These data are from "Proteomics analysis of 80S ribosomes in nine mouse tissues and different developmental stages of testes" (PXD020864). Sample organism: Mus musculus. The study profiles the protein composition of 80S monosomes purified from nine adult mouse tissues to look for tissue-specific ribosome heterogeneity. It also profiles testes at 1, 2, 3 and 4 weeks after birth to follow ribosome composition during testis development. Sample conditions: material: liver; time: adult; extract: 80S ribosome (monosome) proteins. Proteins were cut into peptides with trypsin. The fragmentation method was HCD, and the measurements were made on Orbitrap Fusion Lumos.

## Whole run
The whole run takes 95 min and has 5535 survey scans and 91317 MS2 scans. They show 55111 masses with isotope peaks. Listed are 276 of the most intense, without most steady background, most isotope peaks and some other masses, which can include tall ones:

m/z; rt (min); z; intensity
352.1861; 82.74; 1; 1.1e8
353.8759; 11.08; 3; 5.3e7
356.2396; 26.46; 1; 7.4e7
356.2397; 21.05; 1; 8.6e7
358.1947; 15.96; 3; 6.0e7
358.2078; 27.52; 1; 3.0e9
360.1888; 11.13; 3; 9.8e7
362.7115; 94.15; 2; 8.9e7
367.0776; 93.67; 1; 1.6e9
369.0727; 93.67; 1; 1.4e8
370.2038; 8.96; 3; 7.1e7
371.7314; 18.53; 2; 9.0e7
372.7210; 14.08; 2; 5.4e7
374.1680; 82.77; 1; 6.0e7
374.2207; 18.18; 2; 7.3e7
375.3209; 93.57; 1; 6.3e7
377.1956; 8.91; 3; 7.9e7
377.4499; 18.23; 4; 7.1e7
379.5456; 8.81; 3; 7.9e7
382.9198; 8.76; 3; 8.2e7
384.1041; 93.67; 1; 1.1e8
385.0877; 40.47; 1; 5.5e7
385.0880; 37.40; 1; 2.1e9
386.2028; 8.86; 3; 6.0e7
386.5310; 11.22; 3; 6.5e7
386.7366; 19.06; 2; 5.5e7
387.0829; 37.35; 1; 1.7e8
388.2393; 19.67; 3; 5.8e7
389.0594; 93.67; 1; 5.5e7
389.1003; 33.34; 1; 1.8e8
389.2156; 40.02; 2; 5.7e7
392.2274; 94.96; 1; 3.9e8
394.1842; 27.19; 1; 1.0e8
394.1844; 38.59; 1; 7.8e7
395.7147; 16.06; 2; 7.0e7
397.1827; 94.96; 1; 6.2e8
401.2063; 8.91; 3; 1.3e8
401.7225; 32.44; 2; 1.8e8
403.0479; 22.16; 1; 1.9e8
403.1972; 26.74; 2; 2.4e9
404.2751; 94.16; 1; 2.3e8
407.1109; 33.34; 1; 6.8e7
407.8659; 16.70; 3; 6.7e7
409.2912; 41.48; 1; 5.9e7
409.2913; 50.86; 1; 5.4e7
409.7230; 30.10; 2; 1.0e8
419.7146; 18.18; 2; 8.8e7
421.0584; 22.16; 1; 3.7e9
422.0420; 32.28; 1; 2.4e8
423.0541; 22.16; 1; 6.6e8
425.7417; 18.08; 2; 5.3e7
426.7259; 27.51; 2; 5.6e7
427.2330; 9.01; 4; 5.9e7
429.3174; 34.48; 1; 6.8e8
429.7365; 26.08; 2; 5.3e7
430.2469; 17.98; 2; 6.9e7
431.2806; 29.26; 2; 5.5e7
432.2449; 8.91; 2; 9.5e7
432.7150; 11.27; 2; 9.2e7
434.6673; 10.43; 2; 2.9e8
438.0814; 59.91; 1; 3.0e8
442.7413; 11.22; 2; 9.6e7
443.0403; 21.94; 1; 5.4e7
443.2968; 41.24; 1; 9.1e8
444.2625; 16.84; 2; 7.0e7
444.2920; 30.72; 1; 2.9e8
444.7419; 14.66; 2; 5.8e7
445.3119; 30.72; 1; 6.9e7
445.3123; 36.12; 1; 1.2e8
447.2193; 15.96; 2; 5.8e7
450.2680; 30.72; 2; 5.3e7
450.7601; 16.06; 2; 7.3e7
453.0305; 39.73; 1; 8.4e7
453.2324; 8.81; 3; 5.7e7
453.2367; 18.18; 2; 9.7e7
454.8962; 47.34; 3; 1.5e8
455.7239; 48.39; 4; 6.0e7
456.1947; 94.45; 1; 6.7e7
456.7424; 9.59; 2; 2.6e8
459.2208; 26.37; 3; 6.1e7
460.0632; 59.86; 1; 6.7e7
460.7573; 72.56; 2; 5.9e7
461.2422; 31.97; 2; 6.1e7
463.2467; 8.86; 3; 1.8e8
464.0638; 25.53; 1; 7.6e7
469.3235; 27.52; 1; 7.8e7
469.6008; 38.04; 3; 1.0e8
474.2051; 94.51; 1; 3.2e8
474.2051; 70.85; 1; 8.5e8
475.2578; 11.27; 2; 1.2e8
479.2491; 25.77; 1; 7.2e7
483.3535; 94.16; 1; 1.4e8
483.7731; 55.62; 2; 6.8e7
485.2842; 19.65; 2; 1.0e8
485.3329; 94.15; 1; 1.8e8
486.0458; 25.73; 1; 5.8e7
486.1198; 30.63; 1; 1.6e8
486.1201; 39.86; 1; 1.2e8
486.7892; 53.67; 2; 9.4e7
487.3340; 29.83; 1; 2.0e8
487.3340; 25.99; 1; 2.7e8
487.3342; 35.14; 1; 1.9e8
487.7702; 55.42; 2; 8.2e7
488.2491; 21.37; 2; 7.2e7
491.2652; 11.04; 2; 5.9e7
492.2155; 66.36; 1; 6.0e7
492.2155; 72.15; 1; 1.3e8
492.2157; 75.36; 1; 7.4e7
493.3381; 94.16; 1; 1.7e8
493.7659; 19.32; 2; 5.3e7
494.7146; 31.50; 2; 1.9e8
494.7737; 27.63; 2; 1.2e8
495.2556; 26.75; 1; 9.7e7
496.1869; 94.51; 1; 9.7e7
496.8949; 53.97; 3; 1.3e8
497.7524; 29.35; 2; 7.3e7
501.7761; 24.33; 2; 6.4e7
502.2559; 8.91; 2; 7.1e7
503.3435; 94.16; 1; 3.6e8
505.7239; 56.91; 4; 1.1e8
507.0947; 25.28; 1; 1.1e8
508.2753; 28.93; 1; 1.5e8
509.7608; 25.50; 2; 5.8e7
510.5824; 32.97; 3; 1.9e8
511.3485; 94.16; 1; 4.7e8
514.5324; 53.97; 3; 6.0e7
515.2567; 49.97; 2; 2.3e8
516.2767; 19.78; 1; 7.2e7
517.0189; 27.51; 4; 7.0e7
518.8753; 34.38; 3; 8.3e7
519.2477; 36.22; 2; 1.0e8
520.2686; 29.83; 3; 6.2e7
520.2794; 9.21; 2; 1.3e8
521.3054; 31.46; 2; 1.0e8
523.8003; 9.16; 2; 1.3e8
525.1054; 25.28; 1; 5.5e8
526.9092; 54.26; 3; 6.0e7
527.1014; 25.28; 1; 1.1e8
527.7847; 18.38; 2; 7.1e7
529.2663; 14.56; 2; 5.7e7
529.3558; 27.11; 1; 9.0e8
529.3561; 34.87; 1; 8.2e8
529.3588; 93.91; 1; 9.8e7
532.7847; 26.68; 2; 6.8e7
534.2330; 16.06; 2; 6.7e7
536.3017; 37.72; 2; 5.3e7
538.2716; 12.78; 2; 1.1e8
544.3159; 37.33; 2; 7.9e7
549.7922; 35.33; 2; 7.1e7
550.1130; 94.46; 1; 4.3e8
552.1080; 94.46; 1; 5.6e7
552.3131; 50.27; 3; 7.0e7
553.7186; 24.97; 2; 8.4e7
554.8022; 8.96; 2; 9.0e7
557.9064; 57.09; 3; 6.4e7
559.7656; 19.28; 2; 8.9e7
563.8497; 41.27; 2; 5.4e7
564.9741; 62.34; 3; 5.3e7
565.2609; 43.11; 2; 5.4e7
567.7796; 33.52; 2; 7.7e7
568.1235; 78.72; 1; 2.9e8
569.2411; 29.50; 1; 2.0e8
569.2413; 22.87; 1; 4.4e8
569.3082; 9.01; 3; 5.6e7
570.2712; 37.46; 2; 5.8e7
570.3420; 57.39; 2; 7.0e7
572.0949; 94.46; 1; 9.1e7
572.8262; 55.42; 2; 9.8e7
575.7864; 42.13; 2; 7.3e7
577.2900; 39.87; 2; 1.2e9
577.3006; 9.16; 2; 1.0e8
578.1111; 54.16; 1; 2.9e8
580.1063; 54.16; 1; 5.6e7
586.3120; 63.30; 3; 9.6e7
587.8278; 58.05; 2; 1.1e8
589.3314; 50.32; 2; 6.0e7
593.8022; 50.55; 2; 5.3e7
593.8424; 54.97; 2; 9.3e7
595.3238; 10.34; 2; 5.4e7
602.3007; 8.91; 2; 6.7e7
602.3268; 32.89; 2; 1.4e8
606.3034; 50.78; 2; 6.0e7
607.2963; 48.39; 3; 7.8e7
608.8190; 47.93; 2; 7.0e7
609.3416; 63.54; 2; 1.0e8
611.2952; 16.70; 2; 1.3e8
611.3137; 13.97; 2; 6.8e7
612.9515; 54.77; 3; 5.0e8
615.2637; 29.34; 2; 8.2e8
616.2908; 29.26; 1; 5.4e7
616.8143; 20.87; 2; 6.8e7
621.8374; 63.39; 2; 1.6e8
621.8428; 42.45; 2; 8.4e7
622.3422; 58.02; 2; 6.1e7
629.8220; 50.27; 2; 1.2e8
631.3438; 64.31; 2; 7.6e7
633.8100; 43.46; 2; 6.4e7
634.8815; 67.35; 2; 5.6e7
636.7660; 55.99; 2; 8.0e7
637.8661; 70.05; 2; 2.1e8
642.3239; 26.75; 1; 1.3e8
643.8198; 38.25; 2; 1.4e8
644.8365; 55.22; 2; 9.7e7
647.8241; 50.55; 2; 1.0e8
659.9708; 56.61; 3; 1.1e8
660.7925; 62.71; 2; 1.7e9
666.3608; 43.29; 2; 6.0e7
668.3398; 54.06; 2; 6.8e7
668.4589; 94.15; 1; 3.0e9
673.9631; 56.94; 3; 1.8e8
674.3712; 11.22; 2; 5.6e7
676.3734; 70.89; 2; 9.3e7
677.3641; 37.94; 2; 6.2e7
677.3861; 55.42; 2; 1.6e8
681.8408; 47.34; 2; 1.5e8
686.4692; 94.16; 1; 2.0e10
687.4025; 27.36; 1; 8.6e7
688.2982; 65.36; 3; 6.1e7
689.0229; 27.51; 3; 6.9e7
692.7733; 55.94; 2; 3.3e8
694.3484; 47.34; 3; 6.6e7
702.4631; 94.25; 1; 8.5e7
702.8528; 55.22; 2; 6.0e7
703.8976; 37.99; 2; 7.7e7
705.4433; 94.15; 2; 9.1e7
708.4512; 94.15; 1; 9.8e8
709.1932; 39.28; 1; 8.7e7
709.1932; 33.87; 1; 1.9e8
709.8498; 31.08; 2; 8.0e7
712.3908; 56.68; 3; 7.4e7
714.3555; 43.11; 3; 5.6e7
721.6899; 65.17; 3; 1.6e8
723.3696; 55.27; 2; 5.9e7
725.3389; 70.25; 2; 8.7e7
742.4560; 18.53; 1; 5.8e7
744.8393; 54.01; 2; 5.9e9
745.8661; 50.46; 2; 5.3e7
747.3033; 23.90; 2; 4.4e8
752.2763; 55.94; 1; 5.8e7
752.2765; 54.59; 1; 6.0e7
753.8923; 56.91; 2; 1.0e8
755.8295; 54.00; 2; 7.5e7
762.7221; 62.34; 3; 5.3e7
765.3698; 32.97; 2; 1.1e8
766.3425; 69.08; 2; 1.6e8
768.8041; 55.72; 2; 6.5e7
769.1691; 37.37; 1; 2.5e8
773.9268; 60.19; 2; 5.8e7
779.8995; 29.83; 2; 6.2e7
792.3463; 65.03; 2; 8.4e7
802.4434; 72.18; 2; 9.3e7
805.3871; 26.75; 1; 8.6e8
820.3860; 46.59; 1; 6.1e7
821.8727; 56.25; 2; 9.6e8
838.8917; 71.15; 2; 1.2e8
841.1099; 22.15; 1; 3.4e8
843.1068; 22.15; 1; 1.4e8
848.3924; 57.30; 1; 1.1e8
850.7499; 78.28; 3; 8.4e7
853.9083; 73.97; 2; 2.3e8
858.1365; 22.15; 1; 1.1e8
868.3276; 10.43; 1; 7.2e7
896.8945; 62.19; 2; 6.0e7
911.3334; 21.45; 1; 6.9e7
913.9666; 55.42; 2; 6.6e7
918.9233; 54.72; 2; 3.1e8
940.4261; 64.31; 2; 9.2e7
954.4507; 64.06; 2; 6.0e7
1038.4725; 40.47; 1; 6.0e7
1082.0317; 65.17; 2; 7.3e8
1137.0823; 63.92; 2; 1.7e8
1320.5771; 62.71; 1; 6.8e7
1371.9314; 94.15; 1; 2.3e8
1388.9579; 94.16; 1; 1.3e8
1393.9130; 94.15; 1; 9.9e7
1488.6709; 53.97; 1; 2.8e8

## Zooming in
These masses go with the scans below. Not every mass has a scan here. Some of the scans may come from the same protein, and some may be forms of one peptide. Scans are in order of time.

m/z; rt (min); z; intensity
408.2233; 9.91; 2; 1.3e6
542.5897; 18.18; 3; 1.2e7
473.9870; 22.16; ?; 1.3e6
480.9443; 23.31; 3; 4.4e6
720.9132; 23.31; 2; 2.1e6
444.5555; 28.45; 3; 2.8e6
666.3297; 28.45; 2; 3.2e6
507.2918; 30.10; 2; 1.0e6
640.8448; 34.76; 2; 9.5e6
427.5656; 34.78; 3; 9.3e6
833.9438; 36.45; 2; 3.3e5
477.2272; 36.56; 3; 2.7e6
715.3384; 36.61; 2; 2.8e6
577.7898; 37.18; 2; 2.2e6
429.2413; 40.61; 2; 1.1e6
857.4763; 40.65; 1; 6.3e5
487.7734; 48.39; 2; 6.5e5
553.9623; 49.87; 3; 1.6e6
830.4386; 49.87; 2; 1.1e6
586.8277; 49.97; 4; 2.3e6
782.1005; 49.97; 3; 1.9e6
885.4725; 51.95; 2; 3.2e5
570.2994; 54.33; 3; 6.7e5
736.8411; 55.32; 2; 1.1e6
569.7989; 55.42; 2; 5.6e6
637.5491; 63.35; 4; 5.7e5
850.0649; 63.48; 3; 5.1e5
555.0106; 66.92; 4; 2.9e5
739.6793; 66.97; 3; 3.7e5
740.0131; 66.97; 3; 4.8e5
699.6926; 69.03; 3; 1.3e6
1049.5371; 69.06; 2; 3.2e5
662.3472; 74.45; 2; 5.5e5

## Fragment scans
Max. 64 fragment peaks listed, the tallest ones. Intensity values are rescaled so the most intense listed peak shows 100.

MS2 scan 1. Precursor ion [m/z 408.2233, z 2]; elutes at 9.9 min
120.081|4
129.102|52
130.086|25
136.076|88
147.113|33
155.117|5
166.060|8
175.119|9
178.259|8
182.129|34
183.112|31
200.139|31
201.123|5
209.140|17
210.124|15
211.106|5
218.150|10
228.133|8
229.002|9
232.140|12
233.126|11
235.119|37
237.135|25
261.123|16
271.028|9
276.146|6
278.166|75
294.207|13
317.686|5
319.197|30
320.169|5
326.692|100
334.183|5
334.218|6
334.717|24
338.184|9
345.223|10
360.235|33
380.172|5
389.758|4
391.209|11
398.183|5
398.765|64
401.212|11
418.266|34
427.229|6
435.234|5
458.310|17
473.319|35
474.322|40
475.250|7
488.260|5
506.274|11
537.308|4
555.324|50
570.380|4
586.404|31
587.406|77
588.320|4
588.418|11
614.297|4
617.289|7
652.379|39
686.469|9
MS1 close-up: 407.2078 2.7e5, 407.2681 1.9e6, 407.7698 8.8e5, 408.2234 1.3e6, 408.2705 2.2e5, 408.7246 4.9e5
Likeliest peptide: YPHVTAK (confidence 0.99)
Protein: Cytochrome P450 2C50 (Cyp2c50, Q91X77) (or a close relative)
Peak identities:
m/z 129.102: y1-H2O+
m/z 130.086: y1-NH3+
m/z 136.076: imm Y
m/z 147.113: y1+
m/z 200.139: y2-H2O+
m/z 201.123: y2-NH3+
m/z 209.140: internal-HV-CO
m/z 218.150: y2+
m/z 233.126: a2+
m/z 235.119: internal-PH
m/z 237.135: internal-HV
m/z 261.123: b2+
m/z 278.166: y5++
m/z 317.686: y6-H2O++
m/z 319.197: y3+
m/z 320.169: internal-HVT-H2O
m/z 326.692: y6++
m/z 338.184: internal-HVT
m/z 380.172: b3-H2O+
m/z 398.183: b3+
m/z 418.266: y4+
m/z 435.234: internal-PHVT
m/z 506.274: internal-PHVTA
m/z 537.308: y5-H2O+
m/z 555.324: y5+
m/z 652.379: y6+

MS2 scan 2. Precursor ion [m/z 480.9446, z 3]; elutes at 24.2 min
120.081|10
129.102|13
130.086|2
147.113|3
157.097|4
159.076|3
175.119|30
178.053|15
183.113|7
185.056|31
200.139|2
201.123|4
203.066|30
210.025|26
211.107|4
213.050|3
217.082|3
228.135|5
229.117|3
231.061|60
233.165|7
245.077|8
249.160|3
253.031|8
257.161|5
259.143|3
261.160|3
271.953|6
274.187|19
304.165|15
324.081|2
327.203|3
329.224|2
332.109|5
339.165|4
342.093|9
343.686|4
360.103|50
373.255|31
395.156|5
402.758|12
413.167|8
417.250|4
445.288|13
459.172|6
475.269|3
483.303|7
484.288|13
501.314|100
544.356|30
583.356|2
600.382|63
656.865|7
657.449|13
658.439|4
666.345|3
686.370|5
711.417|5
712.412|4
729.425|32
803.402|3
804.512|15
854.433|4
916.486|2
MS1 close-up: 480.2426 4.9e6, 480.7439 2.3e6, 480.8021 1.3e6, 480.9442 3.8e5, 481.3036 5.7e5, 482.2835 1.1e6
Likeliest peptide: KPTVVLHGYEAVK (confidence 0.90)
Protein: Cytochrome P450 2C50 (Cyp2c50, Q91X77) (or a close relative)
Peak identities:
m/z 129.102: y1-H2O+
m/z 130.086: y1-NH3+
m/z 147.113: y1+
m/z 327.203: b3+
m/z 475.269: precursor-NH3+++
m/z 656.865: y12++
m/z 666.345: y6+
m/z 803.402: y7+
m/z 916.486: y8+
Further peaks fit a co-eluting peptide: DDEVQVVR, charge 2, m/z 480.24; its peaks: y1+ 175.119, b2+ 231.061, y2+ 274.187, b3+ 360.103, y3+ 373.255, b4+ 459.172, y4+ 501.314, y5+ 600.382, y6+ 729.425

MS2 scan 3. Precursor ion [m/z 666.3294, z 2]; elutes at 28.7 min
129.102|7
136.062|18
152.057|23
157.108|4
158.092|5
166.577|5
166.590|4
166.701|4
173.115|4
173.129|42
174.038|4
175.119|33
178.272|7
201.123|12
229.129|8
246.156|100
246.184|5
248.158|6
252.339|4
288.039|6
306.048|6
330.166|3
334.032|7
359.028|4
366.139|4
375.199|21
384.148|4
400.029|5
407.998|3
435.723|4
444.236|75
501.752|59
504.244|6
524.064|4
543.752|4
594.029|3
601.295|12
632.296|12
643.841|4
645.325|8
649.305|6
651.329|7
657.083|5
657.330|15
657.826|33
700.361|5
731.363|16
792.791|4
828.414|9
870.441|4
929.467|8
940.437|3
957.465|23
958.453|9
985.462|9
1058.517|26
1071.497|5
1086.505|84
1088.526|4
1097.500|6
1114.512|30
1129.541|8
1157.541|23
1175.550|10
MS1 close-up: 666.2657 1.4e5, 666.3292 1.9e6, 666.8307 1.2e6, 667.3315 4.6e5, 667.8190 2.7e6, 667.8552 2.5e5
Likeliest peptide: SIEDRVQEEAR (confidence 0.99)
Protein: Cytochrome P450 2C50 (Cyp2c50, Q91X77) (or a close relative)
Peak identities:
m/z 157.108: y1-H2O+
m/z 158.092: y1-NH3+
m/z 173.129: a2+
m/z 175.119: y1+
m/z 201.123: b2+
m/z 229.129: y2-NH3+
m/z 246.156: y2+
m/z 330.166: b3+
m/z 375.199: y3+
m/z 435.723: y7-NH3++
m/z 444.236: y7++
m/z 501.752: y8++
m/z 504.244: y4+
m/z 543.752: b9++
m/z 601.295: b5+
m/z 632.296: y5+
m/z 657.330: precursor-H2O++
m/z 657.826: precursor-NH3++
m/z 700.361: b6+
m/z 731.363: y6+
m/z 828.414: b7+
m/z 870.441: y7-NH3+
m/z 929.467: a8+
m/z 940.437: b8-NH3+
m/z 957.465: b8+
m/z 985.462: y8-NH3+
m/z 1086.505: b9+
m/z 1114.512: y9-NH3+
m/z 1129.541: a10+
m/z 1157.541: b10+

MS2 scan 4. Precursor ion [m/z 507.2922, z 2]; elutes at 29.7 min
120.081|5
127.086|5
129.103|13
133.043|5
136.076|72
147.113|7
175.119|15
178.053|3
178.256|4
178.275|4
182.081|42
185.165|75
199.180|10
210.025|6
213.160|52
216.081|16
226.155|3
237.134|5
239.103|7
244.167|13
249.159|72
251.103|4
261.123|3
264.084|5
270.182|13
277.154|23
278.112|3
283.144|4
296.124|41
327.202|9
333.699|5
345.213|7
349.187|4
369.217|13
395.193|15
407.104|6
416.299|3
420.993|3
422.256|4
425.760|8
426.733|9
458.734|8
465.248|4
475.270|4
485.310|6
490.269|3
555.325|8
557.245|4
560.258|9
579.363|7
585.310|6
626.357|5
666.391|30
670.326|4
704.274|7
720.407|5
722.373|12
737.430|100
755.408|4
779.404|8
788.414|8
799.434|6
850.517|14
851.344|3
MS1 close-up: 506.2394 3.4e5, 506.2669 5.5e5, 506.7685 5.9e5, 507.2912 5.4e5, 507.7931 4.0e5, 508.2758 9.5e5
Likeliest peptide: YLASYLKR (confidence 0.99)
Protein: Retinol dehydrogenase 16 (Rdh16, O54909)
Peak identities:
m/z 136.076: imm Y
m/z 175.119: y1+
m/z 249.159: a2+
m/z 251.103: internal-SY
m/z 277.154: b2+
m/z 333.699: y5++
m/z 369.217: y6++
m/z 416.299: y3+
m/z 425.760: y7++
m/z 579.363: y4+
m/z 666.391: y5+
m/z 720.407: y6-NH3+
m/z 737.430: y6+
m/z 850.517: y7+

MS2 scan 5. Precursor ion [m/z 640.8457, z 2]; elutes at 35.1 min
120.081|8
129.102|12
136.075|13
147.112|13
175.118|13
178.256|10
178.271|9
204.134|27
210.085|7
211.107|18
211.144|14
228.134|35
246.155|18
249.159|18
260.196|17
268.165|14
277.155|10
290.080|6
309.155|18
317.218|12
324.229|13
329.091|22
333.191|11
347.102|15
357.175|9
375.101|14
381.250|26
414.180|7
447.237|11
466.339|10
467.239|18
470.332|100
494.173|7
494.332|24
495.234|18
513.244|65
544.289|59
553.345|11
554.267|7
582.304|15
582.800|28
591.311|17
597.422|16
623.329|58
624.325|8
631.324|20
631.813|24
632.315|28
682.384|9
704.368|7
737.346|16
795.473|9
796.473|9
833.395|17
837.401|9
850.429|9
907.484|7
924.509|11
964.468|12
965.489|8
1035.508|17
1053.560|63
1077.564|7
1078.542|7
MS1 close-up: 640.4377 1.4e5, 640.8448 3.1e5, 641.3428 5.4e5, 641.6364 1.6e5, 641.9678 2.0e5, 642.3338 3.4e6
Likeliest peptide: VQEEIEHVIGK (confidence 0.99)
Protein: Cytochrome P450 2C50 (Cyp2c50, Q91X77) (or a close relative)
Peak identities:
m/z 129.102: y1-H2O+
m/z 147.112: y1+
m/z 204.134: y2+
m/z 211.107: b2-NH3+
m/z 228.134: b2+
m/z 317.218: y3+
m/z 357.175: b3+
m/z 553.345: y5+
m/z 582.304: y10-H2O++
m/z 582.800: y10-NH3++
m/z 591.311: y10++
m/z 682.384: y6+
m/z 795.473: y7+
m/z 796.473: y7+ iso1
m/z 907.484: y8-NH3+
m/z 924.509: y8+
m/z 964.468: b8+
m/z 1053.560: y9+
m/z 1077.564: b9+

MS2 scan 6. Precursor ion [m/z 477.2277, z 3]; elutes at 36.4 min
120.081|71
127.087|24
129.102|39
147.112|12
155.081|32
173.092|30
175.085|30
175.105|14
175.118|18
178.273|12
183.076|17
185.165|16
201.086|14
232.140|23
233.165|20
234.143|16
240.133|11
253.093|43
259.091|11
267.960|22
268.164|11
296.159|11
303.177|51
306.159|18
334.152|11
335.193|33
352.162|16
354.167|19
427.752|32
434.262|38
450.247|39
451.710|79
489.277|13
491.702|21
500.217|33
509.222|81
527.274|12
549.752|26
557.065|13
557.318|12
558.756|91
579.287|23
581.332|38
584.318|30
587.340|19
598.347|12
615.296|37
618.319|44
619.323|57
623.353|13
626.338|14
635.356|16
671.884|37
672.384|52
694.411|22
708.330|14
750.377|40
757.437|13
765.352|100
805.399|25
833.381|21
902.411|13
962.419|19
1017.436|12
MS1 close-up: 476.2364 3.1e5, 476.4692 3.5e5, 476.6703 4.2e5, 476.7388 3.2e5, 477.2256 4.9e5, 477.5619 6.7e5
Likeliest peptide: EALVDHGEEFAGR (confidence 0.99)
Protein: Cytochrome P450 2C50 (Cyp2c50, Q91X77) (or a close relative)
Peak identities:
m/z 120.081: imm F
m/z 173.092: a2+
m/z 175.118: y1+
m/z 183.076: b2-H2O+
m/z 201.086: b2+
m/z 232.140: y2+
m/z 253.093: internal-DH
m/z 259.091: internal-EE
m/z 296.159: b3-H2O+
m/z 303.177: y3+
m/z 352.162: internal-VDH
m/z 450.247: y4+
m/z 451.710: y8++
m/z 500.217: y9-H2O++
m/z 509.222: y9++
m/z 549.752: y10-H2O++
m/z 558.756: y10++
m/z 579.287: y5+
m/z 615.296: y11++
m/z 708.330: y6+
m/z 765.352: y7+
m/z 833.381: b8-H2O+
m/z 902.411: y8+
m/z 962.419: b9-H2O+
m/z 1017.436: y9+

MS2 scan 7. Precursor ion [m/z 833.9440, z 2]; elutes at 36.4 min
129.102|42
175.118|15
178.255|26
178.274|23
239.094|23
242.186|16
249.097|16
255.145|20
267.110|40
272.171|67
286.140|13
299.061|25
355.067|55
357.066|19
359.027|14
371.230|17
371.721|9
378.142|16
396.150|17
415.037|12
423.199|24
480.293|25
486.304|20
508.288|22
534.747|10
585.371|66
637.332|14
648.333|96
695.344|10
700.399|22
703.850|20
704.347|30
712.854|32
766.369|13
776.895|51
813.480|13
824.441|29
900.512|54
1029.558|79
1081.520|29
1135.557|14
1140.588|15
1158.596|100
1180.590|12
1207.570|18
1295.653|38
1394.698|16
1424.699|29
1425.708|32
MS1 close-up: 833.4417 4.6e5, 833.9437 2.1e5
Likeliest peptide: IKEHEESLDVTIPR with an M+1 precursor (confidence 0.99)
Protein: Cytochrome P450 2C50 (Cyp2c50, Q91X77) (or a close relative)
Peak identities:
m/z 175.118: y1+
m/z 242.186: b2+
m/z 249.097: internal-EH-H2O
m/z 255.145: y2-NH3+
m/z 267.110: internal-EH
m/z 272.171: y2+
m/z 371.230: b3+
m/z 378.142: internal-EHE-H2O
m/z 396.150: internal-EHE
m/z 480.293: a4+
m/z 486.304: y4+
m/z 508.288: b4+
m/z 585.371: y5+
m/z 637.332: b5+
m/z 648.333: y11++
m/z 700.399: y6+
m/z 703.850: y12-H2O++
m/z 704.347: y12-NH3++
m/z 712.854: y12++
m/z 766.369: b6+
m/z 776.895: y13++
m/z 813.480: y7+
m/z 824.441: precursor-H2O++
m/z 900.512: y8+
m/z 1029.558: y9+
m/z 1081.520: b9+
m/z 1140.588: y10-H2O+
m/z 1158.596: y10+
m/z 1180.590: b10+
m/z 1295.653: y11+
m/z 1394.698: b12+
m/z 1424.699: y12+
m/z 1425.708: y12+ iso1

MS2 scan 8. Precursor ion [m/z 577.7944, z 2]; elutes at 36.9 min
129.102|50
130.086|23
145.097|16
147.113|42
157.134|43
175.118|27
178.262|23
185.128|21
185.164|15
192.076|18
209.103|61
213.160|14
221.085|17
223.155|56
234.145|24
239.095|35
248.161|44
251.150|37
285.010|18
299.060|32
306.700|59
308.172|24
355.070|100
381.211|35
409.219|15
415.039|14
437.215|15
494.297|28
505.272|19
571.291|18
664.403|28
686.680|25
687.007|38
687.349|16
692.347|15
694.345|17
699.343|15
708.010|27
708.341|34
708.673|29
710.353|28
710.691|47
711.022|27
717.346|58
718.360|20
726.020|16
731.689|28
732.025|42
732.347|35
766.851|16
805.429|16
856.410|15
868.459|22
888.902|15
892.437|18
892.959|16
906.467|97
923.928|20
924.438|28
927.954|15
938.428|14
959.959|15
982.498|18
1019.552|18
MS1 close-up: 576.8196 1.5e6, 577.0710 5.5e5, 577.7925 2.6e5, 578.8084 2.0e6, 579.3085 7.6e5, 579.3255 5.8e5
Likeliest peptide: ATNGM(ox)GIIFSK (confidence 0.90)
Protein: Cytochrome P450 2C50 (Cyp2c50, Q91X77)
Peak identities:
m/z 129.102: y1-H2O+
m/z 130.086: y1-NH3+
m/z 145.097: a2+
m/z 147.113: y1+
m/z 234.145: y2+
m/z 381.211: y3+
m/z 494.297: y4+
m/z 664.403: y6+
m/z 868.459: y8+
m/z 982.498: y9+
m/z 1019.552: y10-CH4SO+

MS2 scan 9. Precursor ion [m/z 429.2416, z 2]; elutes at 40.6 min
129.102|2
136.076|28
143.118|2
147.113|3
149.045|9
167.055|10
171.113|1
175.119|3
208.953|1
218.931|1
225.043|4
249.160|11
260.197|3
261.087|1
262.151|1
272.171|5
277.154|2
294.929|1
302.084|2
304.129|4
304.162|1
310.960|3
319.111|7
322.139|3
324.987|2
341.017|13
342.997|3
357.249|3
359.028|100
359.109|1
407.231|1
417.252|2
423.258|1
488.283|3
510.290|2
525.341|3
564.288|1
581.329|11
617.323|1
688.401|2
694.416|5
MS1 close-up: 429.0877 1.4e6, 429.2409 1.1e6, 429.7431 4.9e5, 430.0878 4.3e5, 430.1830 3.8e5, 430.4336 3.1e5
Against scan 4, the neutral mass is about 156.10 Da lighter. Recurring here: that scan's b2+. Moved by the same mass: scan 4's y3+ to 260.197 (y2+ here), y4+ to 423.258 (y3+ here), y5+ to 510.290 (y4+ here), y6+ to 581.329 (y5+ here), y7+ to 694.416 (y6+ here).
Likeliest peptide: YLASYLK (confidence 0.99)
Protein: Retinol dehydrogenase 16 (Rdh16, O54909)
Peak identities:
m/z 129.102: y1-H2O+
m/z 136.076: imm Y
m/z 147.113: y1+
m/z 249.160: a2+
m/z 260.197: y2+
m/z 277.154: b2+
m/z 304.129: internal-ASY-H2O
m/z 322.139: internal-ASY
m/z 423.258: y3+
m/z 510.290: y4+
m/z 581.329: y5+
m/z 694.416: y6+

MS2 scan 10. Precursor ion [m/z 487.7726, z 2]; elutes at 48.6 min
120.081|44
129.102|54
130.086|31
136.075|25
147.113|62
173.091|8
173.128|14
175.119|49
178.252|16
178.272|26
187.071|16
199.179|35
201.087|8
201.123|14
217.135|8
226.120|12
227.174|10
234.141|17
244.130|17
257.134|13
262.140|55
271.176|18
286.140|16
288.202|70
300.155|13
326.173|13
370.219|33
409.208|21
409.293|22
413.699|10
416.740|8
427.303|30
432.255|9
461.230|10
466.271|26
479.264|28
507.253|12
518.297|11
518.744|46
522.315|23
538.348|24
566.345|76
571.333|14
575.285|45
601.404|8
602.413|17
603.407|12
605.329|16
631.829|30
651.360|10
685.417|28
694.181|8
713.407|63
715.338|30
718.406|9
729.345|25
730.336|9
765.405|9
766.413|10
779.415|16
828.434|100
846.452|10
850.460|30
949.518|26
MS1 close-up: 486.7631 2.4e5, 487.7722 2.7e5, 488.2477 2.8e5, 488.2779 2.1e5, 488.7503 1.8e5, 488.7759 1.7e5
Likeliest peptide: (carb)-GRIPVFDK (confidence 0.45); or (carb)-GRLPVFDK (confidence 0.45)
Mass alone cannot separate the I and L versions.
Protein: Cytochrome P450 2C50 (Cyp2c50, Q91X77) (or a close relative)
Peak identities under the best match:
m/z 120.081: imm F
m/z 129.102: y1-H2O+
m/z 130.086: y1-NH3+
m/z 147.113: y1+
m/z 234.141: b4++
m/z 244.130: y2-H2O+
m/z 257.134: b2+
m/z 262.140: y2+
m/z 370.219: b3+
m/z 409.208: y3+
m/z 479.264: precursor-NH3++
m/z 538.348: a5+
m/z 566.345: b5+
m/z 605.329: y5+
m/z 685.417: a6+
m/z 713.407: b6+
m/z 718.406: y6+
m/z 828.434: b7+

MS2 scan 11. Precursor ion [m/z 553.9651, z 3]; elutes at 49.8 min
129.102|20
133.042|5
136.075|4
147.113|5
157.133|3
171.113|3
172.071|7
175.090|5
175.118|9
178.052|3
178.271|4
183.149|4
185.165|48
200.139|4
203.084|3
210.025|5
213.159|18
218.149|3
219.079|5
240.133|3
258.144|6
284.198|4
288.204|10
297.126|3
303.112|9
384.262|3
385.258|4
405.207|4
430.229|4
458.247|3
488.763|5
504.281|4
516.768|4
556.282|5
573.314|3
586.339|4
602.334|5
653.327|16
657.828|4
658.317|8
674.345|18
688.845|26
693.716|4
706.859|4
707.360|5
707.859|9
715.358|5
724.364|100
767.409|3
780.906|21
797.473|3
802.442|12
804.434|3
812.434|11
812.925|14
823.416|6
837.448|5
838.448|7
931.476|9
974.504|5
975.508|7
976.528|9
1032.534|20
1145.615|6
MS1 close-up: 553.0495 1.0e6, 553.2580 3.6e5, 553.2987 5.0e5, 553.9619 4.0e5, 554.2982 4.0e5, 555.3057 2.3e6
Likeliest peptide: VLAAC(cam)LTEKGAEELR (confidence 0.90)
Protein: Retinol dehydrogenase 16 (Rdh16, O54909) (or a close relative)
Peak identities:
m/z 133.042: imm C(cam)
m/z 175.118: y1+
m/z 185.165: a2+
m/z 213.159: b2+
m/z 240.133: internal-EK-H2O
m/z 258.144: internal-EK
m/z 284.198: b3+
m/z 288.204: y2+
m/z 303.112: internal-AAC(cam)
m/z 516.768: y9++
m/z 573.314: y10++
m/z 653.327: y11++
m/z 674.345: y6+
m/z 688.845: y12++
m/z 715.358: y13-H2O++
m/z 724.364: y13++
m/z 780.906: y14++
m/z 802.442: y7+
m/z 931.476: y8+
m/z 1032.534: y9+
m/z 1145.615: y10+
Further peaks fit a co-eluting peptide: MAGVKVPLVAMHHAYVVTER, charge 4, m/z 552.80; its peaks: b2+ 203.084, y3+ 405.207, y4+ 504.281, b6+ 586.339, y7+ 837.448, y8+ 974.504

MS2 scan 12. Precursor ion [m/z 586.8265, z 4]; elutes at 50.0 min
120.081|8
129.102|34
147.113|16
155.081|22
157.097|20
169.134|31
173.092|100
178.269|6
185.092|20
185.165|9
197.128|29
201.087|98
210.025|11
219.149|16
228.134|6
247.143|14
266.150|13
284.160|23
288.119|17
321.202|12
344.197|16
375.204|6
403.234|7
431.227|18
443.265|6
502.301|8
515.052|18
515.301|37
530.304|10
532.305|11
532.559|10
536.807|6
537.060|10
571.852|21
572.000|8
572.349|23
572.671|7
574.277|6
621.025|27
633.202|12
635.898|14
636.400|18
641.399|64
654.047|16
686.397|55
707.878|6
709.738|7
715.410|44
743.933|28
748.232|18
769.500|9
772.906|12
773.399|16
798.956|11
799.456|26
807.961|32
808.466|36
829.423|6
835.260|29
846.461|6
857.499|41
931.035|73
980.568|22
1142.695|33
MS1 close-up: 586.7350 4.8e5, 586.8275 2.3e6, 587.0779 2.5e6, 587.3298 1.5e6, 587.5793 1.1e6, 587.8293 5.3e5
Likeliest peptide: AESPVFVQTDKPIYKPGQIVK (confidence 0.99)
Protein: Pregnancy zone protein (Pzp, Q61838)
Peak identities:
m/z 120.081: imm F
m/z 129.102: y1-H2O+
m/z 147.113: y1+
m/z 155.081: internal-PG
m/z 157.097: internal-SP-CO
m/z 169.134: internal-PV-CO
m/z 173.092: a2+
m/z 185.092: internal-SP
m/z 197.128: internal-PV
m/z 201.087: b2+
m/z 219.149: internal-VF-CO
m/z 228.134: internal-VQ
m/z 247.143: internal-VF
m/z 266.150: internal-SPV-H2O
m/z 284.160: internal-SPV
m/z 288.119: b3+
m/z 321.202: y6++
m/z 344.197: internal-PVF
m/z 375.204: internal-FVQ
m/z 431.227: internal-SPVF
m/z 443.265: internal-PVFV
m/z 502.301: internal-KPIY
m/z 515.052: y18++++
m/z 515.301: y18++++ iso1
m/z 536.807: y19++++
m/z 537.060: y19++++ iso1
m/z 571.852: y10++
m/z 572.000: y15+++
m/z 572.349: y10++ iso1
m/z 621.025: y16+++
m/z 635.898: y11++
m/z 636.400: y11++ iso1
m/z 641.399: y6+
m/z 654.047: y17+++
m/z 686.397: y18+++
m/z 715.410: y19+++
m/z 743.933: y13++
m/z 769.500: y7+
m/z 798.956: y14-H2O++
m/z 799.456: y14-NH3++
m/z 807.961: y14++
m/z 808.466: y14++ iso1
m/z 857.499: y15++
m/z 931.035: y16++
m/z 980.568: y17++
m/z 1142.695: y10+

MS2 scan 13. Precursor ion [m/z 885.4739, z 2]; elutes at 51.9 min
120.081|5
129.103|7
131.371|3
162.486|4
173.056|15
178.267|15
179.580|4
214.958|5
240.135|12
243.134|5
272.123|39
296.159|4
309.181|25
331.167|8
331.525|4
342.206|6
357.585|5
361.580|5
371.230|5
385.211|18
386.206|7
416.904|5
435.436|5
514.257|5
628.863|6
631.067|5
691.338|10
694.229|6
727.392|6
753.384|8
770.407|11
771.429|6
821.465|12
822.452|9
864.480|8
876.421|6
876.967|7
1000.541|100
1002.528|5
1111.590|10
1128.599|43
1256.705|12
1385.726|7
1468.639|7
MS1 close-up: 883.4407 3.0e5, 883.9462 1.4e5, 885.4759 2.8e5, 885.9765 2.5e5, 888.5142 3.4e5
Likeliest peptide: (carb)-EVLEKQPVLSQTEAR (confidence 0.90)
Protein: Proteasome subunit beta type-4 (Psmb4, P99026)
Peak identities:
m/z 173.056: b1+
m/z 243.134: internal-LE
m/z 272.123: b2+
m/z 342.206: internal-VLE
m/z 371.230: internal-LEK
m/z 385.211: b3+
m/z 386.206: internal-EKQ
m/z 514.257: b4+
m/z 628.863: y11++
m/z 691.338: y6+
m/z 753.384: b6-NH3+
m/z 770.407: b6+
m/z 876.967: precursor-NH3++
m/z 1000.541: y9+
m/z 1111.590: y10-NH3+
m/z 1128.599: y10+
m/z 1256.705: y11+
m/z 1385.726: y12+

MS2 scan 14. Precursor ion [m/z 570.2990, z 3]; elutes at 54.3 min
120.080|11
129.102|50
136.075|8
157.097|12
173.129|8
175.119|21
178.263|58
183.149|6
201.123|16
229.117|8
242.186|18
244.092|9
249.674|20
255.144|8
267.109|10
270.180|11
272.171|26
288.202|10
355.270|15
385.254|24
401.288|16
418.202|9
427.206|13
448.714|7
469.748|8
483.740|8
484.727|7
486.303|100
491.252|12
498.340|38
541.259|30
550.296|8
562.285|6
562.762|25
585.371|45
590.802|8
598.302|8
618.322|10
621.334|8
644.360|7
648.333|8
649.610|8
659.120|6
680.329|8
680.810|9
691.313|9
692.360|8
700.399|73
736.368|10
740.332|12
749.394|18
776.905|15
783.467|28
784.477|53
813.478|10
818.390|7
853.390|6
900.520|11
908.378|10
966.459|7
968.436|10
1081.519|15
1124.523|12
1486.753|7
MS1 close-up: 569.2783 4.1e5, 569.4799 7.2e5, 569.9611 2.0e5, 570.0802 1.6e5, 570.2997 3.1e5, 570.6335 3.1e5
Likeliest peptide: (carb)-IKEHEESLDVTIPR (confidence 0.80)
Protein: Cytochrome P450 2C50 (Cyp2c50, Q91X77) (or a close relative), if the peptide is right
Peak identities:
m/z 129.102: a1+
m/z 157.097: b1+
m/z 173.129: internal-SL-CO
m/z 175.119: y1+
m/z 201.123: internal-SL
m/z 229.117: internal-LD
m/z 255.144: y2-NH3+
m/z 267.109: internal-EH
m/z 272.171: y2+
m/z 385.254: y3+
m/z 448.714: b7++
m/z 486.303: y4+
m/z 562.762: b9++
m/z 585.371: y5+
m/z 648.333: y11++
m/z 680.329: b5+
m/z 700.399: y6+
m/z 776.905: y13++
m/z 813.478: y7+
m/z 900.520: y8+
m/z 1124.523: b9+

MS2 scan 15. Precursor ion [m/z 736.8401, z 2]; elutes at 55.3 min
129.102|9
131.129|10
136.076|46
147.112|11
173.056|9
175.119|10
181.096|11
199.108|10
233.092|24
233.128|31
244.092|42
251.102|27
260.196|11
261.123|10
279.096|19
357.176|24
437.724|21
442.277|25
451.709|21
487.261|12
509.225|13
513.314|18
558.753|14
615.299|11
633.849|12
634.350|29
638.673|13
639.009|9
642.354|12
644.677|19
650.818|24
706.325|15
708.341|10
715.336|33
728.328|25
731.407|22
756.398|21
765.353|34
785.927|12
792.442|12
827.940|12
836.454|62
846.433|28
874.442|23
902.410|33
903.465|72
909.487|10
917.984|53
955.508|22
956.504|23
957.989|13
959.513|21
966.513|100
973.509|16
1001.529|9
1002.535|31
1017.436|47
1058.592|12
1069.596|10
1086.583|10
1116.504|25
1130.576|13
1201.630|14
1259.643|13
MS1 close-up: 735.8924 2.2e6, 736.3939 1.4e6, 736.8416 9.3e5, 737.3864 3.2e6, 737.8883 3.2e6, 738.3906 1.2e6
Relative to scan 6, the neutral mass is about 43.00 Da heavier. Recurring here: that scan's y1+, y8+, y8++, y9+, y9++, y10++ and y11++. Shifted by that mass: that scan's b2+ to 244.092.
Likeliest peptide: (carb)-EALVDHGEEFAGR (confidence 0.85)
Protein: Cytochrome P450 2C50 (Cyp2c50, Q91X77) (or a close relative)
Peak identities:
m/z 173.056: b1+
m/z 175.119: y1+
m/z 244.092: b2+
m/z 357.176: b3+
m/z 451.709: y8++
m/z 509.225: y9++
m/z 558.753: y10++
m/z 615.299: y11++
m/z 650.818: y12++
m/z 728.328: precursor-NH3++
m/z 765.353: b7+
m/z 902.410: y8+
m/z 1017.436: y9+
m/z 1116.504: y10+

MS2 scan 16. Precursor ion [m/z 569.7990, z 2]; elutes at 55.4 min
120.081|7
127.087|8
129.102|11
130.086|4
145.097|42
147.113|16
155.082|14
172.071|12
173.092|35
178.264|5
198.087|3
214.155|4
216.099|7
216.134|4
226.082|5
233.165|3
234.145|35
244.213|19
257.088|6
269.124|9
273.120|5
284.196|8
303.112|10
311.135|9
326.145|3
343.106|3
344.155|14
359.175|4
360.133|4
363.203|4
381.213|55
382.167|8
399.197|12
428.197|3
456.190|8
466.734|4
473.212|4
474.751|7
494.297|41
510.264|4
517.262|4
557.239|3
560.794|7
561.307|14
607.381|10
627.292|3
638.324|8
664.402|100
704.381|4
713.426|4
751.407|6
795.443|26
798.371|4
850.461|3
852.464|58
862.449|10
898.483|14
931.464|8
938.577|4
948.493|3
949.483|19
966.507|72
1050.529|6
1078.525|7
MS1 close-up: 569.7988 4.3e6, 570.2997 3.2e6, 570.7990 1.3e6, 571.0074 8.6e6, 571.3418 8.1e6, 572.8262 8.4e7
Relative to scan 8, the neutral mass is about 15.99 Da lighter. The peaks in common include that scan's y1+, y2+, y3+, y4+ and y6+. Moved by the same mass: that scan's y8+ to 852.464, y9+ to 966.507.
Likeliest peptide: ATNGMGIIFSK (confidence 0.99)
Protein: Cytochrome P450 2C50 (Cyp2c50, Q91X77)
Peak identities:
m/z 120.081: imm F
m/z 129.102: y1-H2O+
m/z 130.086: y1-NH3+
m/z 145.097: a2+
m/z 147.113: y1+
m/z 155.082: b2-H2O+
m/z 172.071: internal-NG
m/z 173.092: b2+
m/z 198.087: internal-TN-H2O
m/z 216.099: internal-TN
m/z 216.134: y2-H2O+
m/z 234.145: y2+
m/z 269.124: b3-H2O+
m/z 273.120: internal-TNG
m/z 284.196: internal-GII
m/z 303.112: internal-NGM
m/z 326.145: b4-H2O+
m/z 344.155: b4+
m/z 359.175: internal-GMGI
m/z 360.133: internal-NGMG
m/z 363.203: y3-H2O+
m/z 381.213: y3+
m/z 474.751: y9-H2O++
m/z 494.297: y4+
m/z 560.794: precursor-H2O++
m/z 607.381: y5+
m/z 627.292: b7-H2O+
m/z 664.402: y6+
m/z 795.443: y7+
m/z 852.464: y8+
m/z 948.493: y9-H2O+
m/z 949.483: y9-NH3+
m/z 966.507: y9+
m/z 1050.529: y10-NH3+

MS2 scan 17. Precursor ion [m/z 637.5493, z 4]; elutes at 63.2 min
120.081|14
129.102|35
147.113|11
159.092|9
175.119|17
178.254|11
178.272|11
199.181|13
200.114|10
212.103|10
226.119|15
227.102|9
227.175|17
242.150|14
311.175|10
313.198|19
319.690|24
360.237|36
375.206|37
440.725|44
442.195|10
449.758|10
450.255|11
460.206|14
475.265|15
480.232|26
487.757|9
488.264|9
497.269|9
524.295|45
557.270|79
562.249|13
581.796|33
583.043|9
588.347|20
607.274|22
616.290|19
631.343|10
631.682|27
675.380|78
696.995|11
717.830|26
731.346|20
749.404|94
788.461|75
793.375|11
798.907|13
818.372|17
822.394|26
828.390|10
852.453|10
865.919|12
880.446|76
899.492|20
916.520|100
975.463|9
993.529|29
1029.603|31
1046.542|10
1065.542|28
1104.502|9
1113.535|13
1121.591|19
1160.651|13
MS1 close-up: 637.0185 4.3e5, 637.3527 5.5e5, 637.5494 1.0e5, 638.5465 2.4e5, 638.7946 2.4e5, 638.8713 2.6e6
Likeliest peptide: DSKEFPNPEKFDPGHFLDENGK (confidence 0.90)
Protein: Cytochrome P450 2C50 (Cyp2c50, Q91X77) (or a close relative)
Peak identities:
m/z 120.081: imm F
m/z 129.102: y1-H2O+
m/z 147.113: y1+
m/z 442.195: b4-H2O+
m/z 460.206: b4+
m/z 480.232: y8++
m/z 557.270: y10++
m/z 562.249: y5+
m/z 607.274: b5+
m/z 717.830: b12++
m/z 818.372: b7+
m/z 822.394: y7+
m/z 1113.535: y10+

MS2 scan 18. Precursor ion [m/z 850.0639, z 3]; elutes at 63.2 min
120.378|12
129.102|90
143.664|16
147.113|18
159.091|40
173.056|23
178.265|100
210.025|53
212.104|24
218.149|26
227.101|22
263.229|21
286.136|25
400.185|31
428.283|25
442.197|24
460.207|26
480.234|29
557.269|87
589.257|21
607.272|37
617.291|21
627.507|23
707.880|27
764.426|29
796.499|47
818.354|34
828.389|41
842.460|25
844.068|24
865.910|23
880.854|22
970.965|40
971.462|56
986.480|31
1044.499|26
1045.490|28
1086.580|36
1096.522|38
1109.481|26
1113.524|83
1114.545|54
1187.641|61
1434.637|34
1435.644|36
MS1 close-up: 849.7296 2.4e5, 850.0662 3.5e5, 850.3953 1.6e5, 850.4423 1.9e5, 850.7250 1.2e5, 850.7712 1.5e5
Likeliest peptide: DSKEFPNPEKFDPGHFLDENGK with an M+1 precursor (confidence 0.90)
Protein: Cytochrome P450 2C50 (Cyp2c50, Q91X77) (or a close relative)
Peak identities:
m/z 129.102: y1-H2O+
m/z 147.113: y1+
m/z 442.197: b4-H2O+
m/z 460.207: b4+
m/z 480.234: y8++
m/z 557.269: y10++
m/z 589.257: b5-H2O+
m/z 607.272: b5+
m/z 617.291: internal-PEKFD
m/z 818.354: b7+
m/z 844.068: precursor-NH3+++
m/z 970.965: y17++
m/z 971.462: y17++ iso1
m/z 1044.499: y18++
m/z 1096.522: y10-NH3+
m/z 1113.524: y10+
m/z 1434.637: b12+
m/z 1435.644: b12+ iso1

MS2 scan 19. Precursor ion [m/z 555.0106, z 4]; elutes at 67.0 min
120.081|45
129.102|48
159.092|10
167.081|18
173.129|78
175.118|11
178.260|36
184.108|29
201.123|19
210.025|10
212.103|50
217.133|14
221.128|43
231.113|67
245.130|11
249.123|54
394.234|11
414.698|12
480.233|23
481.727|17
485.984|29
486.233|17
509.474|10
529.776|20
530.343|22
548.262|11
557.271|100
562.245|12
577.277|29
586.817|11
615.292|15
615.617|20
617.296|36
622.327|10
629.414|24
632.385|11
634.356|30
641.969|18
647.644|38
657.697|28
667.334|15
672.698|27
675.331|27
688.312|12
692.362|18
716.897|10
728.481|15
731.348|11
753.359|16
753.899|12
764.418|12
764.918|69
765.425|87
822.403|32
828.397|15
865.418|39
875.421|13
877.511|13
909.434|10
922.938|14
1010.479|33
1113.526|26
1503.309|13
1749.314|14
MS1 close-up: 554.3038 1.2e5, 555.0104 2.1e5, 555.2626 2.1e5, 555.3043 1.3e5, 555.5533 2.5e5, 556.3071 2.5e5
Against scan 17, this peptide measures about 330.15 Da lighter. The peaks in common include scan 17's y5+, y7+, y8++, y10+ and y10++.
Likeliest peptide: EFPNPEKFDPGHFLDENGK (confidence 0.99)
Protein: Cytochrome P450 2C50 (Cyp2c50, Q91X77) (or a close relative)
Peak identities:
m/z 120.081: imm F
m/z 129.102: y1-H2O+
m/z 249.123: a2+
m/z 480.233: y8++
m/z 485.984: y17++++
m/z 486.233: b8-H2O++
m/z 548.262: y10-H2O++
m/z 557.271: y10++
m/z 562.245: y5+
m/z 577.277: y15+++
m/z 615.292: y16+++
m/z 617.296: internal-PEKFD
m/z 647.644: y17+++
m/z 675.331: y6+
m/z 688.312: y12++
m/z 822.403: y7+
m/z 828.397: b14++
m/z 865.418: y15++
m/z 1113.526: y10+

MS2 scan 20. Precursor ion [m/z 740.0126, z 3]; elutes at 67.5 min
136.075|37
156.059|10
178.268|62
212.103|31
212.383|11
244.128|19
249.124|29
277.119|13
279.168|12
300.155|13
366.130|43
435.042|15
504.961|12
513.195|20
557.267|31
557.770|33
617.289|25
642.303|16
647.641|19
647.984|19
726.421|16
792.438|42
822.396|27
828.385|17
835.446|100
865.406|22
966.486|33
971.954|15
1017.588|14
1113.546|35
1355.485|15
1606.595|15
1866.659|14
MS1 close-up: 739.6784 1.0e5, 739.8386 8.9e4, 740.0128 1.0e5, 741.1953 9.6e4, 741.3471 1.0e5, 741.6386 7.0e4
Likeliest peptide: EFPNPEKFDPGHFLDENGK with an M+1 precursor (confidence 0.90)
Protein: Cytochrome P450 2C50 (Cyp2c50, Q91X77) (or a close relative)
Peak identities:
m/z 249.124: a2+
m/z 277.119: b2+
m/z 557.267: y10++
m/z 557.770: y10++ iso1
m/z 617.289: internal-PEKFD
m/z 647.641: y17+++
m/z 822.396: y7+
m/z 828.385: b14++
m/z 865.406: y15++
m/z 1113.546: y10+

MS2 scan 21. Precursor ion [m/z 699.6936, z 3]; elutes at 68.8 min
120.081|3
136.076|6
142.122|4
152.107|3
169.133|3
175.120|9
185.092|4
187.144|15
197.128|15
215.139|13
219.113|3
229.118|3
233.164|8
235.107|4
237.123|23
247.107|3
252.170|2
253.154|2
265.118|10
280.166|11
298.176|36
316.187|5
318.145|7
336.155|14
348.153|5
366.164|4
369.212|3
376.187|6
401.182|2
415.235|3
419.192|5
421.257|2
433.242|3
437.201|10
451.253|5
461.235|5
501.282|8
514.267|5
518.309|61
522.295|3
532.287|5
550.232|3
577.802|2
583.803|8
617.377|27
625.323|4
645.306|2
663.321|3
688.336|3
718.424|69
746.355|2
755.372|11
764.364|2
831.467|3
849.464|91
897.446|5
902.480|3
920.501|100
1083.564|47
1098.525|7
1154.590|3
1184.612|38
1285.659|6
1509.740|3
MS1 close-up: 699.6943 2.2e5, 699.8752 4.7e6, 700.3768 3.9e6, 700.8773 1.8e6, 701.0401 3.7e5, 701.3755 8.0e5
Likeliest peptide: FIDLVPNSLPHEVTC(cam)DIK (confidence 0.60)
Protein: Cytochrome P450 2C50 (Cyp2c50, Q91X77), if the peptide is right
Peak identities:
m/z 120.081: imm F
m/z 233.164: a2+
m/z 376.187: b3+
m/z 746.355: y13-H2O++
m/z 755.372: y13++
m/z 1098.525: y9+
m/z 1509.740: y13+
Further peaks fit a co-eluting peptide: LTTYAMTVPFVR, charge 2, m/z 699.87; its peaks: y1+ 175.120, b2+ 215.139, b3+ 316.187, y3+ 421.257, y4+ 518.309, y5+ 617.377, y6+ 718.424, y7+ 849.464, y8+ 920.501, y9+ 1083.564, y10+ 1184.612, y11+ 1285.659

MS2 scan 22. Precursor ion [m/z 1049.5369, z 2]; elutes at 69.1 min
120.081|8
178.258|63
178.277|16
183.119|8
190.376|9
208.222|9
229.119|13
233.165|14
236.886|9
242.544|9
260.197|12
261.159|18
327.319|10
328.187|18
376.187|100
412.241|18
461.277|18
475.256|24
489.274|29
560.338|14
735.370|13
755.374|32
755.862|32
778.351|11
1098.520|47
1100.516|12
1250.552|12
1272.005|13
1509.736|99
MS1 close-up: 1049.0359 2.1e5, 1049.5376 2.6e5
Likeliest peptide: FIDLVPNSLPHEVTC(cam)DIK with an M+1 precursor (confidence 0.90)
Protein: Cytochrome P450 2C50 (Cyp2c50, Q91X77)
Peak identities:
m/z 120.081: imm F
m/z 229.119: internal-ID
m/z 233.165: a2+
m/z 260.197: y2+
m/z 261.159: b2+
m/z 328.187: internal-DLV
m/z 376.187: b3+
m/z 461.277: a4+
m/z 489.274: b4+
m/z 735.370: y6+
m/z 755.374: y13++
m/z 1098.520: y9+
m/z 1509.736: y13+

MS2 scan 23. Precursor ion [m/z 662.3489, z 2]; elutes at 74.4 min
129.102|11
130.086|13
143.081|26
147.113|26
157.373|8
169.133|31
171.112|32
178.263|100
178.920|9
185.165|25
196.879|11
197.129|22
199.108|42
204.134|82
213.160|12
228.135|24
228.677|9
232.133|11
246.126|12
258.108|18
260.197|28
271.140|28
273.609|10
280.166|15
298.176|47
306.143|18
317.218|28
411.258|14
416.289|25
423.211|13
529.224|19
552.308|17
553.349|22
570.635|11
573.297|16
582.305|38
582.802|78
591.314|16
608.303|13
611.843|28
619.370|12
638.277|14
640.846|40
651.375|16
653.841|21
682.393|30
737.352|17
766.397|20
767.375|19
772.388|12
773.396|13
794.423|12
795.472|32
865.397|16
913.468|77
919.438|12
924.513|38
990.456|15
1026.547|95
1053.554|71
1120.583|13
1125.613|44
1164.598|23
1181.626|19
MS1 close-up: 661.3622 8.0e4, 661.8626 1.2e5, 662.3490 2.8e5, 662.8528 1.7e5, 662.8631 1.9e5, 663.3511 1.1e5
Compared with scan 5, this peptide measures about 43.01 Da heavier. The peaks in common include that scan's y2+, y3+, y5+, y6+, y7+, y8+, y9+ and y10++. Moved by the same mass: scan 5's b2+ to 271.140.
Likeliest peptide: (carb)-VQEEIEHVIGK (confidence 0.90)
Protein: Cytochrome P450 2C50 (Cyp2c50, Q91X77) (or a close relative)
Peak identities:
m/z 129.102: y1-H2O+
m/z 130.086: y1-NH3+
m/z 143.081: b1+
m/z 147.113: y1+
m/z 204.134: y2+
m/z 271.140: b2+
m/z 317.218: y3+
m/z 416.289: y4+
m/z 529.224: b4+
m/z 553.349: y5+
m/z 582.305: y10-H2O++
m/z 582.802: y10-NH3++
m/z 591.314: y10++
m/z 653.841: precursor-NH3++
m/z 682.393: y6+
m/z 795.472: y7+
m/z 924.513: y8+
m/z 990.456: b8-NH3+
m/z 1053.554: y9+
m/z 1164.598: y10-NH3+
m/z 1181.626: y10+

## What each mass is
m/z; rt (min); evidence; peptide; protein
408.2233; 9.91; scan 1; YPHVTAK; Cyp2c50 (or a close relative)
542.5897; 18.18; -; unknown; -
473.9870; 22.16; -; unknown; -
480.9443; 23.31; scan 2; KPTVVLHGYEAVK; Cyp2c50 (or a close relative)
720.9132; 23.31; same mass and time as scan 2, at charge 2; KPTVVLHGYEAVK; Cyp2c50 (or a close relative)
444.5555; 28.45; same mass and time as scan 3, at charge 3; SIEDRVQEEAR; Cyp2c50 (or a close relative)
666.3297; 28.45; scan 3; SIEDRVQEEAR; Cyp2c50 (or a close relative)
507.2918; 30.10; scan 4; YLASYLKR; Rdh16
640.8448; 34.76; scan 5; VQEEIEHVIGK; Cyp2c50 (or a close relative)
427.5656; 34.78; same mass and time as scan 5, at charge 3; VQEEIEHVIGK; Cyp2c50 (or a close relative)
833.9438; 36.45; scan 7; IKEHEESLDVTIPR with an M+1 precursor; Cyp2c50 (or a close relative)
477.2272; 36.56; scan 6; EALVDHGEEFAGR; Cyp2c50 (or a close relative)
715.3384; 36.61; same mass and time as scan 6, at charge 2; EALVDHGEEFAGR; Cyp2c50 (or a close relative)
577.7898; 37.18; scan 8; ATNGM(ox)GIIFSK; Cyp2c50
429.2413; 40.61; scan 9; YLASYLK; Rdh16
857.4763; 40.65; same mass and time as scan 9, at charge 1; YLASYLK; Rdh16
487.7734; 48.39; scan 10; (carb)-GRIPVFDK (I or L uncertain); Cyp2c50 (or a close relative)
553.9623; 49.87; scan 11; VLAAC(cam)LTEKGAEELR; Rdh16 (or a close relative)
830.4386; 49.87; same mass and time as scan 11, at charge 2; VLAAC(cam)LTEKGAEELR; Rdh16 (or a close relative)
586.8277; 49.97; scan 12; AESPVFVQTDKPIYKPGQIVK; Pzp
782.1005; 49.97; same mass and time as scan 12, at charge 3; AESPVFVQTDKPIYKPGQIVK; Pzp
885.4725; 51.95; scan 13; (carb)-EVLEKQPVLSQTEAR; Psmb4
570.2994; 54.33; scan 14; (carb)-IKEHEESLDVTIPR (uncertain); Cyp2c50 (or a close relative), if the peptide is right
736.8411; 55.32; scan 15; (carb)-EALVDHGEEFAGR; Cyp2c50 (or a close relative)
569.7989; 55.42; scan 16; ATNGMGIIFSK; Cyp2c50
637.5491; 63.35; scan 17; DSKEFPNPEKFDPGHFLDENGK; Cyp2c50 (or a close relative)
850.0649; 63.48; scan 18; DSKEFPNPEKFDPGHFLDENGK with an M+1 precursor; Cyp2c50 (or a close relative)
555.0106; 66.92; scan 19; EFPNPEKFDPGHFLDENGK; Cyp2c50 (or a close relative)
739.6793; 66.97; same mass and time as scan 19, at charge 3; EFPNPEKFDPGHFLDENGK; Cyp2c50 (or a close relative)
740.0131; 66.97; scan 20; EFPNPEKFDPGHFLDENGK with an M+1 precursor; Cyp2c50 (or a close relative)
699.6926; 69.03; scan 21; FIDLVPNSLPHEVTC(cam)DIK (uncertain); Cyp2c50, if the peptide is right
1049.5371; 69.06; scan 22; FIDLVPNSLPHEVTC(cam)DIK with an M+1 precursor; Cyp2c50
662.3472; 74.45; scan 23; (carb)-VQEEIEHVIGK; Cyp2c50 (or a close relative)

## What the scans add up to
- Scans 1, 2, 3, 5, 6, 7, 8, 10, 15, 16, 17, 18, 19, 20, 22 and 23: 11 peptides of Cytochrome P450 2C50 (Cyp2c50, Q91X77). These scans cover residues 72-116, 140-150, 248-261, 316-333, 358-375 and 397-418 of its 490 residues. 9 of the peptides could also come from a close relative. Scans 14 and 21 may belong here too.
- Scans 4, 9 and 11: 3 peptides of Retinol dehydrogenase 16 (Rdh16, O54909). These scans cover residues 56-70 and 242-249 of its 317 residues. 1 of the peptides could also come from a close relative.